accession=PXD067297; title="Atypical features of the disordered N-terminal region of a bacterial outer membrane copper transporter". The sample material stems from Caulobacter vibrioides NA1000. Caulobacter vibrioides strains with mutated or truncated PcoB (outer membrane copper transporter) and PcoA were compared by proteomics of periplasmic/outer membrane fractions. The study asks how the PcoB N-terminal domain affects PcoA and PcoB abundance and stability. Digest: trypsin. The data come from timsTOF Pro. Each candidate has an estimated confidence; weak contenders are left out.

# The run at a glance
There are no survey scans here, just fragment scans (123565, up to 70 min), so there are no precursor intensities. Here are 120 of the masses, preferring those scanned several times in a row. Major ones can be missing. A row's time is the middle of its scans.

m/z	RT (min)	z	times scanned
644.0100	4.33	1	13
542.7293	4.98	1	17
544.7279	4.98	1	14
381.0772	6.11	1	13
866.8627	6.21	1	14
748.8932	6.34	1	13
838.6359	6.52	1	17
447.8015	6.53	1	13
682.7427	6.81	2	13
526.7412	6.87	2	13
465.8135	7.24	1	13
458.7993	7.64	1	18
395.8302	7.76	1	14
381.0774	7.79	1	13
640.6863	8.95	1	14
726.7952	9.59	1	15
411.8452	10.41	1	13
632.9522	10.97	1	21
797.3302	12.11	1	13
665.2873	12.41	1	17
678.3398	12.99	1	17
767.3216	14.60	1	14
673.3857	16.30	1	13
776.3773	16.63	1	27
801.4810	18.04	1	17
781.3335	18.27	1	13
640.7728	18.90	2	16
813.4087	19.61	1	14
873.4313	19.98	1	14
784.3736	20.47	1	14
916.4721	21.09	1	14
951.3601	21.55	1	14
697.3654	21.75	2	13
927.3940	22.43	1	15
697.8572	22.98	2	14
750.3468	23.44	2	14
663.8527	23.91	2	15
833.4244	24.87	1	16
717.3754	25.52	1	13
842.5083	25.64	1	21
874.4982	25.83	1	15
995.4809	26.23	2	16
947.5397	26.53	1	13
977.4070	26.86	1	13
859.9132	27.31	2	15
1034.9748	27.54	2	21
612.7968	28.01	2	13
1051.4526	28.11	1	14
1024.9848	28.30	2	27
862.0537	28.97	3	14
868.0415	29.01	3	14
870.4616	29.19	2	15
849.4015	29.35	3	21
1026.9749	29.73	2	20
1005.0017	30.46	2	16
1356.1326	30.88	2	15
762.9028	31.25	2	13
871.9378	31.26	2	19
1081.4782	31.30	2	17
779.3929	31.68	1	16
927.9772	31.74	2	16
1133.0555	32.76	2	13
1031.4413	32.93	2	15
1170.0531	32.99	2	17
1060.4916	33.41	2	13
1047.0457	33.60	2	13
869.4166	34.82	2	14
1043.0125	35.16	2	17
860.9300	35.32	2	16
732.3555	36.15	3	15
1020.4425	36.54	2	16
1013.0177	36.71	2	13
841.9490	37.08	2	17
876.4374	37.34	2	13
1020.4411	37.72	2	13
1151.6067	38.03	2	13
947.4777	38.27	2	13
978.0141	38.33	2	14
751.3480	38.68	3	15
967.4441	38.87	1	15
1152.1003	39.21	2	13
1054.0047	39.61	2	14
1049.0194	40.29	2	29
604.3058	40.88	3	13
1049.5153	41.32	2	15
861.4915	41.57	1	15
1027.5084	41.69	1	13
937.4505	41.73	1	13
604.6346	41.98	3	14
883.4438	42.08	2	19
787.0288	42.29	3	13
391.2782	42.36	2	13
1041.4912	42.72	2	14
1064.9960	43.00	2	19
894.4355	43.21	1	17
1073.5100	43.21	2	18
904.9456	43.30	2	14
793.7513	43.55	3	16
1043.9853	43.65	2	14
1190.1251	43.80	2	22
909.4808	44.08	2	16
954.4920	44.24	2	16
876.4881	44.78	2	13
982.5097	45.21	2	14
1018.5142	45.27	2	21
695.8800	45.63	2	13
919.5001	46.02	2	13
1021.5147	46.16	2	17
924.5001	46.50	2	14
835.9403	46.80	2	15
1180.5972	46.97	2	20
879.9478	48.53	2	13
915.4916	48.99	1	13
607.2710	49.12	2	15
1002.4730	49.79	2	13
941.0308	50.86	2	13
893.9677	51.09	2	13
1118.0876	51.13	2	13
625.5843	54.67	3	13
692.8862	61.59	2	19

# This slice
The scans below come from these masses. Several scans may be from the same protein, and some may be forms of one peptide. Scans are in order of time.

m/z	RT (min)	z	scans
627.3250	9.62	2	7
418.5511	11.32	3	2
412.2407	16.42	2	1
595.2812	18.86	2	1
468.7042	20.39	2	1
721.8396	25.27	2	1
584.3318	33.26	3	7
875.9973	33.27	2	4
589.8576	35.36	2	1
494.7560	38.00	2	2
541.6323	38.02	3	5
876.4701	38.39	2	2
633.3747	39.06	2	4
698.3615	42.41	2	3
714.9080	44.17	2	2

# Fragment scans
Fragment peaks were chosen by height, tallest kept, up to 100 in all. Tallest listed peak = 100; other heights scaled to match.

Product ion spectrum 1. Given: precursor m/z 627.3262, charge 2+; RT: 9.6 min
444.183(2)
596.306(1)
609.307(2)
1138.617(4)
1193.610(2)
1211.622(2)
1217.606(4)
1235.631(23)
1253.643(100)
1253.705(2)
First choice: DRGDRPERPR (low)
Source protein: Small ribosomal subunit protein bS6 (rpsF, B8GVN6), if the peptide is right
Assignments: 1253.643 = prec, 1138.617 = y9, 444.183 = b4

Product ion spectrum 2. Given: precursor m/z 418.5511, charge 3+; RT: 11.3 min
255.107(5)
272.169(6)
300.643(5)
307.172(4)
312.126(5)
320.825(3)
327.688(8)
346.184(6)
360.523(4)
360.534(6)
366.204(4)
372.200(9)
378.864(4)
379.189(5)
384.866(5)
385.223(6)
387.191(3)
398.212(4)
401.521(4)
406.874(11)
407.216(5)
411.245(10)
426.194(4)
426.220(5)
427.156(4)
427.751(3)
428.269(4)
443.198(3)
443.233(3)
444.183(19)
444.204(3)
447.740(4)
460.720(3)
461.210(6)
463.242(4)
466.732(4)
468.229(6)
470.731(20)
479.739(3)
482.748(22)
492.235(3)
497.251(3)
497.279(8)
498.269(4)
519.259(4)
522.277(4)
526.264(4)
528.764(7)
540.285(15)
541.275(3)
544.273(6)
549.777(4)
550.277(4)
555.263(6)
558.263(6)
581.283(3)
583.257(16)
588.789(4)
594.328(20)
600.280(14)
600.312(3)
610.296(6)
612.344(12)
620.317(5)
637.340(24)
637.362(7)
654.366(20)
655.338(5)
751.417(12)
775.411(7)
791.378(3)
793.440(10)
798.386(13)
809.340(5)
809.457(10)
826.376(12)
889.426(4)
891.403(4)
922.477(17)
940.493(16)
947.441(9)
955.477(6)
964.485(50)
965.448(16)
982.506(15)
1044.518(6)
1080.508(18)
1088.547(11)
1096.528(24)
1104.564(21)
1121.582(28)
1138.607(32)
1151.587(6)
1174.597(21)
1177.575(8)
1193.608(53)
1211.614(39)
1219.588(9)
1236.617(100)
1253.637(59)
First choice: DRGDRPERPR (very high)
Source protein: Small ribosomal subunit protein bS6 (rpsF, B8GVN6)
Assignments: 1253.637 = prec, 964.485 = y8-H2O, 1138.607 = y9, 1121.582 = y9-NH3, 637.340 = y5-NH3, 482.748 = y8-H2O²⁺, 654.366 = y5, 444.183 = b4, 583.257 = b5-NH3, 965.448 = b8-NH3, 540.285 = y4-NH3, 982.506 = y8, 600.280 = b5, 826.376 = b7, 411.245 = y3-NH3, 793.440 = y6-NH3, 327.688 = y5²⁺, 272.169 = y2, 300.643 = b5²⁺, 255.107 = b2-NH3, 809.340 = b7-NH3, 312.126 = b3-NH3, 427.156 = b4-NH3, 463.242 = y7²⁺, 428.269 = y3

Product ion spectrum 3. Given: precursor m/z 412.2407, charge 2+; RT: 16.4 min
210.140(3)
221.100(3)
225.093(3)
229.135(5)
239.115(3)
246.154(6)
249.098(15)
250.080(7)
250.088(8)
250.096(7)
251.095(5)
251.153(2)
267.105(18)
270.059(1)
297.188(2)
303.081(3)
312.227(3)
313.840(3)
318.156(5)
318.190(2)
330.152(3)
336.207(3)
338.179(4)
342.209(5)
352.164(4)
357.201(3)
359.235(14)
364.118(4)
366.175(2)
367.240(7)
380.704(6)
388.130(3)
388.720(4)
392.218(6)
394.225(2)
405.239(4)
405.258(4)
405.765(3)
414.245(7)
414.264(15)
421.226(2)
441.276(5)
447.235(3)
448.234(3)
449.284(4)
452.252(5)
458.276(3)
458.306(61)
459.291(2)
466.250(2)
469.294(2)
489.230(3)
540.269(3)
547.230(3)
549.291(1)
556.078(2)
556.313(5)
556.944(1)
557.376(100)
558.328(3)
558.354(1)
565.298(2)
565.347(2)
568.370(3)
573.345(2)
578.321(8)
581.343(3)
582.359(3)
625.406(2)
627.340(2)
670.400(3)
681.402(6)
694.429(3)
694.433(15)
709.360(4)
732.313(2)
First choice: EHVVIAR (very high)
Source protein: Small ribosomal subunit protein bS6 (rpsF, B8GVN6)
Assignments: 557.376 = y5, 458.306 = y4, 267.105 = b2, 249.098 = b2-H2O, 694.433 = y6, 359.235 = y3, 578.321 = b5, 246.154 = y2, 342.209 = y3-NH3, 441.276 = y4-NH3, 449.284 = internal HVVI, 338.179 = a3, 239.115 = a2, 312.227 = internal VVI, 447.235 = b4-H2O, 366.175 = b3

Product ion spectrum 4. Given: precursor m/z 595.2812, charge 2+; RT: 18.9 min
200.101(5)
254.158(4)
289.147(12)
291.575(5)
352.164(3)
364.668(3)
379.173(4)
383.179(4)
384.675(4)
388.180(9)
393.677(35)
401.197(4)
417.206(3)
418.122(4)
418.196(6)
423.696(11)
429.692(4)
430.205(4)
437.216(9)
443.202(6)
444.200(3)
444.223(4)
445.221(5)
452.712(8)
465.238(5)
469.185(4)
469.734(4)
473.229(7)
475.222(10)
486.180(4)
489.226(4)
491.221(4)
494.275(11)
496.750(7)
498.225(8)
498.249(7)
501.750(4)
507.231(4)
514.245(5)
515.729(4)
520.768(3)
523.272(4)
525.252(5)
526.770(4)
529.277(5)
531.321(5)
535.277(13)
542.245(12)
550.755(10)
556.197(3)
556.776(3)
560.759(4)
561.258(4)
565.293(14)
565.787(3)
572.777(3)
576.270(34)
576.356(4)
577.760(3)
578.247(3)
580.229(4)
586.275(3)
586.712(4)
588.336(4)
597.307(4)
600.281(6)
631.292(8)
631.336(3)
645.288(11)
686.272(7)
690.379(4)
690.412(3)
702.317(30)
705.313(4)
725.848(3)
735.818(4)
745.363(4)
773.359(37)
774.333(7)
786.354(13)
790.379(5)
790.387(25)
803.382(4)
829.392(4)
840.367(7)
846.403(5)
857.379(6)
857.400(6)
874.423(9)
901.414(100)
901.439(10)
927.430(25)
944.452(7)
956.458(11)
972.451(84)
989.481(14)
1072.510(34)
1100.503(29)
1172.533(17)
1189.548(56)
First choice: PREDFGAQAQA (very high)
Source protein: Small ribosomal subunit protein bS6 (rpsF, B8GVN6)
Assignments: 901.414 = b8, 972.451 = b9, 1189.548 = prec, 773.359 = b7, 1072.510 = a10, 702.317 = b6, 1100.503 = b10, 542.245 = b10-NH3²⁺, 289.147 = y3, 645.288 = b5, 550.755 = b10²⁺, 498.225 = b4, 944.452 = a9, 200.101 = y2-H2O, 254.158 = b2, 586.275 = prec-H2O²⁺, 417.206 = y4

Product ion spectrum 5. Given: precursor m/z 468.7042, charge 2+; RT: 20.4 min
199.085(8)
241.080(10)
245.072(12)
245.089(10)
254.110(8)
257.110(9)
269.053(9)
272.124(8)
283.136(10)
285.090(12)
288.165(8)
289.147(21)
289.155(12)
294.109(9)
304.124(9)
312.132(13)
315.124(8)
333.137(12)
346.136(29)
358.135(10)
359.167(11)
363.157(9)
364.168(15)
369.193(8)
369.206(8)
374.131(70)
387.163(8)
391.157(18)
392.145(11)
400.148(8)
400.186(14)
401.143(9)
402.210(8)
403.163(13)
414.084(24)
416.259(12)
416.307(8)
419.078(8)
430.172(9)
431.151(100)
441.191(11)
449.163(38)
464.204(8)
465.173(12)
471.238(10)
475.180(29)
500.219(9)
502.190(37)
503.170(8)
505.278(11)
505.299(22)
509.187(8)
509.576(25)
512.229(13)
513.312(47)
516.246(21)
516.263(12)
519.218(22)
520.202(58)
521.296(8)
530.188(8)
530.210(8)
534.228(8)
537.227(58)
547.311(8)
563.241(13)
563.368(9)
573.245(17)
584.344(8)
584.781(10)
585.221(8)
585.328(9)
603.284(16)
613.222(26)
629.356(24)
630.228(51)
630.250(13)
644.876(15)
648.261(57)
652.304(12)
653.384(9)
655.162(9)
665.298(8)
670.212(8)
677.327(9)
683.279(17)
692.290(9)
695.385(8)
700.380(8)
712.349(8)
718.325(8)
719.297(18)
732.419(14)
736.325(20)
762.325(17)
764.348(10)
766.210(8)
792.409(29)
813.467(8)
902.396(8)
Compared with scan 4, this peptide measures about 253.15 Da lighter. Shared peaks include that scan's y3. Shifted by that mass: that scan's b4 to 245.072 (b2 here), b5 to 392.145 (b3 here), b6 to 449.163 (b4 here), b7 to 520.202 (b5 here), b8 to 648.261 (b6 here).
First choice: EDFGAQAQA (very high)
Source protein: Small ribosomal subunit protein bS6 (rpsF, B8GVN6)
Assignments: 431.151 = b4-H2O, 374.131 = b3-H2O, 520.202 = b5, 648.261 = b6, 449.163 = b4, 502.190 = b5-H2O, 289.147 = y3, 391.157 = internal DFGA, 719.297 = b7, 400.186 = y4-NH3, 630.250 = b6-H2O, 245.072 = b2, 392.145 = b3, 272.124 = y3-NH3

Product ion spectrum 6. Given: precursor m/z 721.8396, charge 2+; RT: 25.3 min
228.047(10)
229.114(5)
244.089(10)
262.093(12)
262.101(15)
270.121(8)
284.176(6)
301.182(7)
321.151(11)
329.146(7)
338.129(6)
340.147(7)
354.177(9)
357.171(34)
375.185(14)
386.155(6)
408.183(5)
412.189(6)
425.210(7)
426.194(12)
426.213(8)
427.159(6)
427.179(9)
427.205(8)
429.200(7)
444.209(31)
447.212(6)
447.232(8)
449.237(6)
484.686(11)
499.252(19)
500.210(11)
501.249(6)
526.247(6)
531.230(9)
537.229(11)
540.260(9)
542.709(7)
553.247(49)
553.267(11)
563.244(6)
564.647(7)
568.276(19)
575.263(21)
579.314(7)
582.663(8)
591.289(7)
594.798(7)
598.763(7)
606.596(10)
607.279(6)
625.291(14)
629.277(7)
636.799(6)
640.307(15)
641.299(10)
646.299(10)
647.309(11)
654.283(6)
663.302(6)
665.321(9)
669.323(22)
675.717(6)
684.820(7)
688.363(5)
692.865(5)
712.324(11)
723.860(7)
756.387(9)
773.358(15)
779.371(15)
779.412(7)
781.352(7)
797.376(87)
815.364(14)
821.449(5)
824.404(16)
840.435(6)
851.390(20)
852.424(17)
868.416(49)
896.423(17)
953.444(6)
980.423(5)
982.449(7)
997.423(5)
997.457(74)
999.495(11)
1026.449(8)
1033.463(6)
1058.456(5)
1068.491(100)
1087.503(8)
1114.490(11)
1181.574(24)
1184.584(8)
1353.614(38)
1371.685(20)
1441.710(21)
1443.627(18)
First choice: QDISPQQAEALNE (very high)
Source protein: Small ribosomal subunit protein bS6 (rpsF, B8GVN6)
Assignments: 1068.491 = b10, 797.376 = b7, 997.457 = b9, 868.416 = b8, 357.171 = b3, 444.209 = b4, 1181.574 = b11, 669.323 = b6, 575.263 = y5, 851.390 = b8-NH3, 262.101 = y2, 779.371 = b7-H2O, 375.185 = y3, 625.291 = internal PQQAEA, 426.194 = b4-H2O, 244.089 = b2, 646.299 = y6, 427.179 = b4-NH3, 354.177 = internal PQQ, 425.210 = internal PQQA, 982.449 = y9-NH3, 329.146 = internal QAE, 340.147 = b3-NH3, 629.277 = y6-NH3, 429.200 = y4-NH3, 980.423 = b9-NH3

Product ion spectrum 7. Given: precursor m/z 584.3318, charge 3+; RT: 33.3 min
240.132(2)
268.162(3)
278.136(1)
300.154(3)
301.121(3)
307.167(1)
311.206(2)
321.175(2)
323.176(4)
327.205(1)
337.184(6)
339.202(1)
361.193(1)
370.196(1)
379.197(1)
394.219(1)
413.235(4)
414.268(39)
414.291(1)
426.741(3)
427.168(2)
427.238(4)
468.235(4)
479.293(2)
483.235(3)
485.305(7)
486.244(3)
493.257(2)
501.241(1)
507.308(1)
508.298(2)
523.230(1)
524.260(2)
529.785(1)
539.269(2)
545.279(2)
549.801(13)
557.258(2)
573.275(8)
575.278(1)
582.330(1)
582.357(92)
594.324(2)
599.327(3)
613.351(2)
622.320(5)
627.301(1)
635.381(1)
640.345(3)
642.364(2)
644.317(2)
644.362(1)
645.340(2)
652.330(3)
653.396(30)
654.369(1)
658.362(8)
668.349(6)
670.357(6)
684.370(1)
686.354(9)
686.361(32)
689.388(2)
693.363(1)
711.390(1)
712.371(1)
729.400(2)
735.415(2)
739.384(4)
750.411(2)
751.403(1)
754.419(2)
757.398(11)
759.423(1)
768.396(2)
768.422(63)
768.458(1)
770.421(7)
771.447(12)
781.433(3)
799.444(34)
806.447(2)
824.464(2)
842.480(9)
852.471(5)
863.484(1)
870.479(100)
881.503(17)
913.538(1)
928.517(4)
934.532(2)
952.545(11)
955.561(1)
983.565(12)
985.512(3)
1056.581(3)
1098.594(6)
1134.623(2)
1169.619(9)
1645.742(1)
First choice: KGHYSLLAIDAPAPAVK (very high)
Source protein: Small ribosomal subunit protein bS6 (rpsF, B8GVN6)
Assignments: 870.479 = b8, 582.357 = y6, 768.422 = y8, 414.268 = y4, 799.444 = b7, 686.361 = b6, 653.396 = y7, 881.503 = y9, 549.801 = b10²⁺, 771.447 = a7, 983.565 = b9, 952.545 = y10, 842.480 = a8, 1169.619 = b11, 658.362 = a6, 573.275 = b5, 485.305 = y5, 1098.594 = b10, 668.349 = b6-H2O, 337.184 = internal APAP, 852.471 = b8-H2O, 468.235 = b4-H2O, 427.238 = b8-NH3²⁺, 413.235 = internal LAID, 300.154 = internal AID, 426.741 = b8-H2O²⁺, 781.433 = b7-H2O, 486.244 = b4, 934.532 = y10-H2O, 240.132 = internal APA, 750.411 = y8-H2O, 545.279 = a5, 339.202 = internal APAV, 327.205 = y7²⁺, 751.403 = y8-NH3, 501.241 = internal HYSL, 863.484 = y9-H2O, 278.136 = b5-H2O²⁺

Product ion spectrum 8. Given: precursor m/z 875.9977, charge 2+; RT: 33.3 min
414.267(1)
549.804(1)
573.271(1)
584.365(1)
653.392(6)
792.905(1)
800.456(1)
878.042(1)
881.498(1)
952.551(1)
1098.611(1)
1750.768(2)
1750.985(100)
The same neutral mass as scan 7, in a different charge state and at about the same time. Recurring here: scan 7's b5, b10²⁺, y4, y7, y9 and y10.
First choice: KGHYSLLAIDAPAPAVK (high)
Source protein: Small ribosomal subunit protein bS6 (rpsF, B8GVN6)
Assignments: 653.392 = y7, 881.498 = y9, 952.551 = y10, 573.271 = b5, 549.804 = b10²⁺, 414.267 = y4

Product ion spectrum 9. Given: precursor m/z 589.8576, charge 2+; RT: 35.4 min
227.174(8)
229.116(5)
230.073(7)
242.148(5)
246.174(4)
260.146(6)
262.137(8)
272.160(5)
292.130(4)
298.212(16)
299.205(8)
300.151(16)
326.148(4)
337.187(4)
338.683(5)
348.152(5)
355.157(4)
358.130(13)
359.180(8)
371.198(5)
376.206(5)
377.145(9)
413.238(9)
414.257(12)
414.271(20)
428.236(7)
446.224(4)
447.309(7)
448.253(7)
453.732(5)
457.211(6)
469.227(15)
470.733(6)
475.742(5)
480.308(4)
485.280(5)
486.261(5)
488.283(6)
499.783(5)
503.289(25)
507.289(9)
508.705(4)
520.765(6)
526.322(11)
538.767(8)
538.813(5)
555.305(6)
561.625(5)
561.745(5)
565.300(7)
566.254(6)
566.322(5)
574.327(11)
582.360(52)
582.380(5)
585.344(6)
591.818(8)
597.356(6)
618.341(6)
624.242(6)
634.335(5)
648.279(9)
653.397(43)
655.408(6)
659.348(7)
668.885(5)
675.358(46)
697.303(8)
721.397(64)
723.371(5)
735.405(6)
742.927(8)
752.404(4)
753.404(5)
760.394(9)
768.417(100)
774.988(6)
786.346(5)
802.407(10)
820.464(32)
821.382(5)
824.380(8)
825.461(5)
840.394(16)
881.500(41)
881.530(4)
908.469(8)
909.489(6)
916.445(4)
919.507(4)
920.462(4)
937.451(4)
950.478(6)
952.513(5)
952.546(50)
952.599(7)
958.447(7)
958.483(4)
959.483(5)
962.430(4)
Against scan 7, this peptide measures about 572.27 Da lighter. The peaks in common include that scan's y4, y6, y7, y8, y9 and y10. Moved by the same mass: that scan's b7 to 227.174 (b2 here), b8 to 298.212 (b3 here), b10 to 526.322 (b5 here), b11 to 597.356 (b6 here).
First choice: LLAIDAPAPAVK (very high)
Source protein: Small ribosomal subunit protein bS6 (rpsF, B8GVN6)
Assignments: 768.417 = y8, 582.360 = y6, 952.546 = y10, 653.397 = y7, 881.500 = y9, 414.271 = y4, 298.212 = b3, 526.322 = b5, 413.238 = internal LAID, 299.205 = y3-H2O, 227.174 = b2, 597.356 = b6, 376.206 = y8-NH3²⁺, 337.187 = internal APAP

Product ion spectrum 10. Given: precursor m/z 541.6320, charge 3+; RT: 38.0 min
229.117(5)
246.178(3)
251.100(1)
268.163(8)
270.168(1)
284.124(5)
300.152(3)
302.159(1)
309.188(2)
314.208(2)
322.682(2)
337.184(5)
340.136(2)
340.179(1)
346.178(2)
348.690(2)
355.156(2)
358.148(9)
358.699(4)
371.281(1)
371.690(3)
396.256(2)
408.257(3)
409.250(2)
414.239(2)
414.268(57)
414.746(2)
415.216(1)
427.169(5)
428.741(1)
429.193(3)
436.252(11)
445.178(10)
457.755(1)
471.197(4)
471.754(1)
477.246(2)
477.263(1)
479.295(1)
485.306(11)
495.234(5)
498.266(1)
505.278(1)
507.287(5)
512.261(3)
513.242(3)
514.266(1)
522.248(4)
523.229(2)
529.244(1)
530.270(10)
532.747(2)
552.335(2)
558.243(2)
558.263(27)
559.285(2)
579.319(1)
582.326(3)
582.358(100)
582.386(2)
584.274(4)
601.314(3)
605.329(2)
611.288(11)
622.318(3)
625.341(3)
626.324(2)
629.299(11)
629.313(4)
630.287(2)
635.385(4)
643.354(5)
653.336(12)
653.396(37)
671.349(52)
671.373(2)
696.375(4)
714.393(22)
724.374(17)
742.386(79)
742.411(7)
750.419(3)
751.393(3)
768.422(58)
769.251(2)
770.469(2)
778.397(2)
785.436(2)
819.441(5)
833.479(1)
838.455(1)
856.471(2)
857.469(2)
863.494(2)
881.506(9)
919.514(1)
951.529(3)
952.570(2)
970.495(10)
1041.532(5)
Against scan 7, this peptide measures about 128.10 Da lighter. Shared peaks include scan 7's y4, y5, y6, y7, y8 and y9. Moved by the same mass: that scan's b4 to 358.148 (b3 here), b5 to 445.178 (b4 here), b6 to 558.263 (b5 here), b7 to 671.349 (b6 here), b8 to 742.386 (b7 here).
First choice: GHYSLLAIDAPAPAVK (very high)
Source protein: Small ribosomal subunit protein bS6 (rpsF, B8GVN6)
Assignments: 582.358 = y6, 742.386 = b7, 768.422 = y8, 414.268 = y4, 671.349 = b6, 653.396 = y7, 558.263 = b5, 714.393 = a7, 724.374 = b7-H2O, 653.336 = b6-H2O, 485.306 = y5, 436.252 = internal PAPAV, 970.495 = b9, 530.270 = a5, 445.178 = b4, 358.148 = b3, 881.506 = y9, 268.163 = internal PAV, 427.169 = b4-H2O, 229.117 = internal ID, 284.124 = internal DAP, 337.184 = internal APAP, 643.354 = a6, 1041.532 = b10, 750.419 = y8-H2O, 246.178 = y2, 300.152 = internal AID, 751.393 = y8-NH3, 512.261 = b10-H2O²⁺, 340.136 = b3-H2O, 863.494 = y9-H2O, 314.208 = internal SLL, 396.256 = y4-H2O, 251.100 = internal YS

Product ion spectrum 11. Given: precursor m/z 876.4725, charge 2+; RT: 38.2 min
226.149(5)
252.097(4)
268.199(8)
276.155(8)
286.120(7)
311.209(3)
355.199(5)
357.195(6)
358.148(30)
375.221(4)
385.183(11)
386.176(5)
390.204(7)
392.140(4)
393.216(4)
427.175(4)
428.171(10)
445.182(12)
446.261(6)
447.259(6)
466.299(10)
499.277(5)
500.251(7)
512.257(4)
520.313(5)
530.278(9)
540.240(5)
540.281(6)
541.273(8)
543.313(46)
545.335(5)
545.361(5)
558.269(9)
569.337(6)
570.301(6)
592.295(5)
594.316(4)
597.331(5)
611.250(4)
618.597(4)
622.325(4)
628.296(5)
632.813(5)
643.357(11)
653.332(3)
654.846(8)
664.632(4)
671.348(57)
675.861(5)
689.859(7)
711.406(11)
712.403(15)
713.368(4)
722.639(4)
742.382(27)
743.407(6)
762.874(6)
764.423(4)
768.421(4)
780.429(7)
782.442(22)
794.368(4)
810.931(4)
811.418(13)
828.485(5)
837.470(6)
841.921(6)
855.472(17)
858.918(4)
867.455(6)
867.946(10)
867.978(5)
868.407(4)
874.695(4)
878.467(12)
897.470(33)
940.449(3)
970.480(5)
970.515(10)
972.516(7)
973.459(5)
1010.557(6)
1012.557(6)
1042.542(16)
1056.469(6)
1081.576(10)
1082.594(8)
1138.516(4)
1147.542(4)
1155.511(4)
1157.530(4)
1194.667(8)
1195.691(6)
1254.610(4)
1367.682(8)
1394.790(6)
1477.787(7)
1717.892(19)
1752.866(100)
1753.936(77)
Against scan 10, the neutral mass is about 129.06 Da heavier. The peaks in common include that scan's b3, b4, b5, b6, b7 and b9. Moved by the same mass: scan 10's y4 to 543.313 (y5 here), y6 to 711.406 (y7 here), y7 to 782.442 (y8 here), y8 to 897.470 (y9 here), y9 to 1010.557 (y10 here).
First choice: GHYSLLAIDAPAPAVKE (very high)
Source protein: Small ribosomal subunit protein bS6 (rpsF, B8GVN6)
Assignments: 671.348 = b6, 543.313 = y5, 897.470 = y9, 358.148 = b3, 742.382 = b7, 782.442 = y8, 855.472 = b8, 445.182 = b4, 643.357 = a6, 711.406 = y7, 867.946 = prec-NH3²⁺, 1081.576 = y11, 970.515 = b9, 558.269 = b5, 276.155 = y2, 1194.667 = y12, 446.261 = y4, 867.455 = prec-H2O²⁺, 1394.790 = y14, 1010.557 = y10, 837.470 = b8-H2O, 597.331 = y6-NH3, 764.423 = y8-H2O, 375.221 = y3, 512.257 = b10-H2O²⁺, 427.175 = b4-H2O, 653.332 = b6-H2O

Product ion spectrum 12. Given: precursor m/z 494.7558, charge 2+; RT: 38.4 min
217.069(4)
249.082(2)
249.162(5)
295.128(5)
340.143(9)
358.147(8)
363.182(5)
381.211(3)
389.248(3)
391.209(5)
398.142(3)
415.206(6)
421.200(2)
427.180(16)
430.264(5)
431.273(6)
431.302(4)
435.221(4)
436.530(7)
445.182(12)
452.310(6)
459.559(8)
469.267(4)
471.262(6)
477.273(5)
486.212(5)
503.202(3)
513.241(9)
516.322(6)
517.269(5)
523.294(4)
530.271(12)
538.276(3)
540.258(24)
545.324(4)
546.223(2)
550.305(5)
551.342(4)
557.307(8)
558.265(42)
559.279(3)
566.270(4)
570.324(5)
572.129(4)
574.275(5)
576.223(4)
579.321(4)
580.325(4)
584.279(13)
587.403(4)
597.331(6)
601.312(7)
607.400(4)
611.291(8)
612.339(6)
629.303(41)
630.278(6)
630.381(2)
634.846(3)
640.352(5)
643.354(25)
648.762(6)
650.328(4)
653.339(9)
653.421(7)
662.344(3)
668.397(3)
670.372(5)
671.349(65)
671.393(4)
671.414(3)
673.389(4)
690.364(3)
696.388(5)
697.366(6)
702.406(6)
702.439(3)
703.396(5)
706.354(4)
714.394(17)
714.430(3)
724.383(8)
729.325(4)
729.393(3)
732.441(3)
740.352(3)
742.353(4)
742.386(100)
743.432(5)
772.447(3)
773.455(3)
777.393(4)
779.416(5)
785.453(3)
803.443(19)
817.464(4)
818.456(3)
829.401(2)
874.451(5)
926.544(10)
Relative to scan 10, the neutral mass is about 634.38 Da lighter. The peaks in common include scan 10's b3, b4, b5, b6 and b7.
First choice: GHYSLLAID (high)
Source protein: Small ribosomal subunit protein bS6 (rpsF, B8GVN6)
Assignments: 742.386 = b7, 671.349 = b6, 558.265 = b5, 643.354 = a6, 540.258 = b5-H2O, 714.394 = a7, 445.182 = b4, 530.271 = a5, 340.143 = b3-H2O, 653.339 = b6-H2O, 358.147 = b3, 477.273 = internal YSLL

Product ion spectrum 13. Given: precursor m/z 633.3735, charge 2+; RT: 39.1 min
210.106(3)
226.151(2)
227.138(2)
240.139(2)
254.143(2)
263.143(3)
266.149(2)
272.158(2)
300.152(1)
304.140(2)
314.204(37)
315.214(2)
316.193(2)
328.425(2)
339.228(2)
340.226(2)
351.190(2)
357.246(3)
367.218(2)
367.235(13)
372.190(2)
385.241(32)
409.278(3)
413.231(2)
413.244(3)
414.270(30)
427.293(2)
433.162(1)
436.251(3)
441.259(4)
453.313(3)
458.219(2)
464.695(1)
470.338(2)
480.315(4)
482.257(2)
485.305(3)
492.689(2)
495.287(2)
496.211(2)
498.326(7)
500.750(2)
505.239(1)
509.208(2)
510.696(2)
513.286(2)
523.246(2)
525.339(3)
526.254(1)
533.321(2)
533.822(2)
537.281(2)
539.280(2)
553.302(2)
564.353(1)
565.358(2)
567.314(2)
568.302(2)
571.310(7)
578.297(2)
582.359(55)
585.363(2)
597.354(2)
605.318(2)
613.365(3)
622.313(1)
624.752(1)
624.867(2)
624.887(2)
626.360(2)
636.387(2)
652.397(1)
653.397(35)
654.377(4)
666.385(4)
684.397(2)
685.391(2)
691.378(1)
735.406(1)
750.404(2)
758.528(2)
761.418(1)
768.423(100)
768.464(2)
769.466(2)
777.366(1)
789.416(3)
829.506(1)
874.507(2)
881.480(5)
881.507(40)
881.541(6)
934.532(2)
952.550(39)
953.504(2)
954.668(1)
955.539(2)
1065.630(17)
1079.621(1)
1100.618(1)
Compared with scan 9, the neutral mass is about 87.03 Da heavier. Recurring here: that scan's y4, y6, y7, y8, y9 and y10. Moved by the same mass: that scan's b2 to 314.204 (b3 here), b3 to 385.241 (b4 here), b5 to 613.365 (b6 here), b6 to 684.397 (b7 here).
First choice: SLLAIDAPAPAVK (very high)
Source protein: Small ribosomal subunit protein bS6 (rpsF, B8GVN6)
Assignments: 768.423 = y8, 582.359 = y6, 881.507 = y9, 952.550 = y10, 314.204 = b3, 653.397 = y7, 385.241 = b4, 414.270 = y4, 1065.630 = y11, 367.235 = b4-H2O, 498.326 = b5, 441.259 = y9²⁺, 666.385 = b7-H2O, 480.315 = b5-H2O, 613.365 = b6, 357.246 = a4, 485.305 = y5, 585.363 = a6, 934.532 = y10-H2O, 266.149 = internal PAP, 684.397 = b7, 750.404 = y8-H2O, 533.321 = y11²⁺, 624.867 = prec-NH3²⁺

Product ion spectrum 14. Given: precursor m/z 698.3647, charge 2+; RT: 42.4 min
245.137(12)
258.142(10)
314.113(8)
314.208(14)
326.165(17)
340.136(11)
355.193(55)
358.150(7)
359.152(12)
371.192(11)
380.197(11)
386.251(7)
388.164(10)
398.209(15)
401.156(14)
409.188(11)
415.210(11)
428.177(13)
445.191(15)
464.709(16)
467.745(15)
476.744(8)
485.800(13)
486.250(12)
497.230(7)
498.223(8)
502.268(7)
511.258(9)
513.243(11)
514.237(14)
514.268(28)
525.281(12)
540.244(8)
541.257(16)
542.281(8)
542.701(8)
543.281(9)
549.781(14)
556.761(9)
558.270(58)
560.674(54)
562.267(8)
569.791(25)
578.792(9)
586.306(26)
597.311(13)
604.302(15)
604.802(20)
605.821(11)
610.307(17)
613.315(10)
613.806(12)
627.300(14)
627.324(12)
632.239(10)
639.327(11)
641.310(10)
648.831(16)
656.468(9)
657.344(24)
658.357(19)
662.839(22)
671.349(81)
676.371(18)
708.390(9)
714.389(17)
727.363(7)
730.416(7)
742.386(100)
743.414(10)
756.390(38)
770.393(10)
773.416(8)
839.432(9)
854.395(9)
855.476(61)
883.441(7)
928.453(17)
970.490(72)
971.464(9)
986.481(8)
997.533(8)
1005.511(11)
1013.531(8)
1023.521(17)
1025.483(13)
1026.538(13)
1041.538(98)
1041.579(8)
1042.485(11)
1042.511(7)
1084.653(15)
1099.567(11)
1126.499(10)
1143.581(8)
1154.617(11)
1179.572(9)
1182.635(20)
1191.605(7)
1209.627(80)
Relative to scan 10, this peptide measures about 227.16 Da lighter. The peaks in common include scan 10's b3, b5, b6, b7, b9 and b10. Moved by the same mass: scan 10's y5 to 258.142 (y3 here), y6 to 355.193 (y4 here), y8 to 541.257 (y6 here).
First choice: GHYSLLAIDAPAPA (very high)
Source protein: Small ribosomal subunit protein bS6 (rpsF, B8GVN6)
Assignments: 742.386 = b7, 1041.538 = b10, 671.349 = b6, 1209.627 = b12, 970.490 = b9, 855.476 = b8, 558.270 = b5, 355.193 = y4, 569.791 = b11²⁺, 1023.521 = b10-H2O, 714.389 = a7, 541.257 = y6, 445.191 = b4, 314.208 = internal SLL, 340.136 = b3-H2O, 371.192 = internal AIDA, 258.142 = y3, 476.744 = b9-H2O²⁺, 358.150 = b3, 1191.605 = b12-H2O

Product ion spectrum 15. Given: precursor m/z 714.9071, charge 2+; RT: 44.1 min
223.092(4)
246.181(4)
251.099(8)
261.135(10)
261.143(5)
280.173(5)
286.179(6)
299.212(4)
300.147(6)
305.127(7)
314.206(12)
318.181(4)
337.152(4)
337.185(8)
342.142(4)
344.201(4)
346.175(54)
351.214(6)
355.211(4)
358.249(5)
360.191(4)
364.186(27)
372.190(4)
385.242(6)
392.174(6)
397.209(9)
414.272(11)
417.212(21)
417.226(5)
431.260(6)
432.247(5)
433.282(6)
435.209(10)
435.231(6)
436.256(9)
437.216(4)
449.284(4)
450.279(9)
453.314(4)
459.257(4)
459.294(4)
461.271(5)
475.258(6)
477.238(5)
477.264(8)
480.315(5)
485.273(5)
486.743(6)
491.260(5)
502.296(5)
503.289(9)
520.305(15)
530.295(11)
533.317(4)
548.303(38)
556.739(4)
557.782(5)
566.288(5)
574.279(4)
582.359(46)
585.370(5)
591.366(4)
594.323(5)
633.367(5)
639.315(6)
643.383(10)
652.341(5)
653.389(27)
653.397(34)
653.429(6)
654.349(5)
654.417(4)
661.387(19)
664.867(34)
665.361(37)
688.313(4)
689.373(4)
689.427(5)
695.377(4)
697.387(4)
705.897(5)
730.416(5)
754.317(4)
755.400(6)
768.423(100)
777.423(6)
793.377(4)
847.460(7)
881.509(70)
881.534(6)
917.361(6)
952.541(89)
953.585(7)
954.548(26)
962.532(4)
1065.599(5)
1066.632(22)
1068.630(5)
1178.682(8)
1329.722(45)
Against scan 13, this peptide measures about 163.07 Da heavier. Shared peaks include that scan's y4, y6, y7, y8, y9, y10 and y11²⁺. Moved by the same mass: scan 13's b3 to 477.264 (b4 here), b4 to 548.303 (b5 here), b5 to 661.387 (b6 here), b7 to 847.460 (b8 here).
First choice: YSLLAIDAPAPAVK (very high)
Source protein: Small ribosomal subunit protein bS6 (rpsF, B8GVN6)
Assignments: 768.423 = y8, 952.541 = y10, 881.509 = y9, 346.175 = b3-H2O, 582.359 = y6, 548.303 = b5, 653.397 = y7, 364.186 = b3, 661.387 = b6, 314.206 = internal SLL, 530.295 = b5-H2O, 414.272 = y4, 643.383 = b6-H2O, 397.209 = internal IDAP, 436.256 = internal PAPAV, 251.099 = b2, 477.264 = b4, 337.185 = internal APAP, 847.460 = b8, 385.242 = internal SLLA, 633.367 = y13²⁺, 705.897 = prec-H2O²⁺, 432.247 = y9-H2O²⁺, 246.181 = y2, 459.257 = b4-H2O, 533.317 = y11²⁺

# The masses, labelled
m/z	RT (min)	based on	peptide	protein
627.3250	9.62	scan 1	DRGDRPERPR (uncertain)	rpsF, if the peptide is right
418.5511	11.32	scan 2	DRGDRPERPR	rpsF
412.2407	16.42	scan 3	EHVVIAR	rpsF
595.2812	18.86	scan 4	PREDFGAQAQA	rpsF
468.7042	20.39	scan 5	EDFGAQAQA	rpsF
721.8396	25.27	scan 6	QDISPQQAEALNE	rpsF
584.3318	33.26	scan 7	KGHYSLLAIDAPAPAVK	rpsF
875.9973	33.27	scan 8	KGHYSLLAIDAPAPAVK	rpsF
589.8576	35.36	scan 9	LLAIDAPAPAVK	rpsF
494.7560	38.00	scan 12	GHYSLLAID	rpsF
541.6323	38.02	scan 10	GHYSLLAIDAPAPAVK	rpsF
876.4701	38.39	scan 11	GHYSLLAIDAPAPAVKE	rpsF
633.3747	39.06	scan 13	SLLAIDAPAPAVK	rpsF
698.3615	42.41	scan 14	GHYSLLAIDAPAPA	rpsF
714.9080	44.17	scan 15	YSLLAIDAPAPAVK	rpsF

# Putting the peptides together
- Scans 2, 3, 4, 5, 6, 7, 8, 9, 10, 11, 12, 13, 14 and 15: 13 peptides of Small ribosomal subunit protein bS6 (rpsF, B8GVN6). These scans cover residues 5-24, 57-74 and 108-126 of its 126 residues. Scan 1 may belong here too.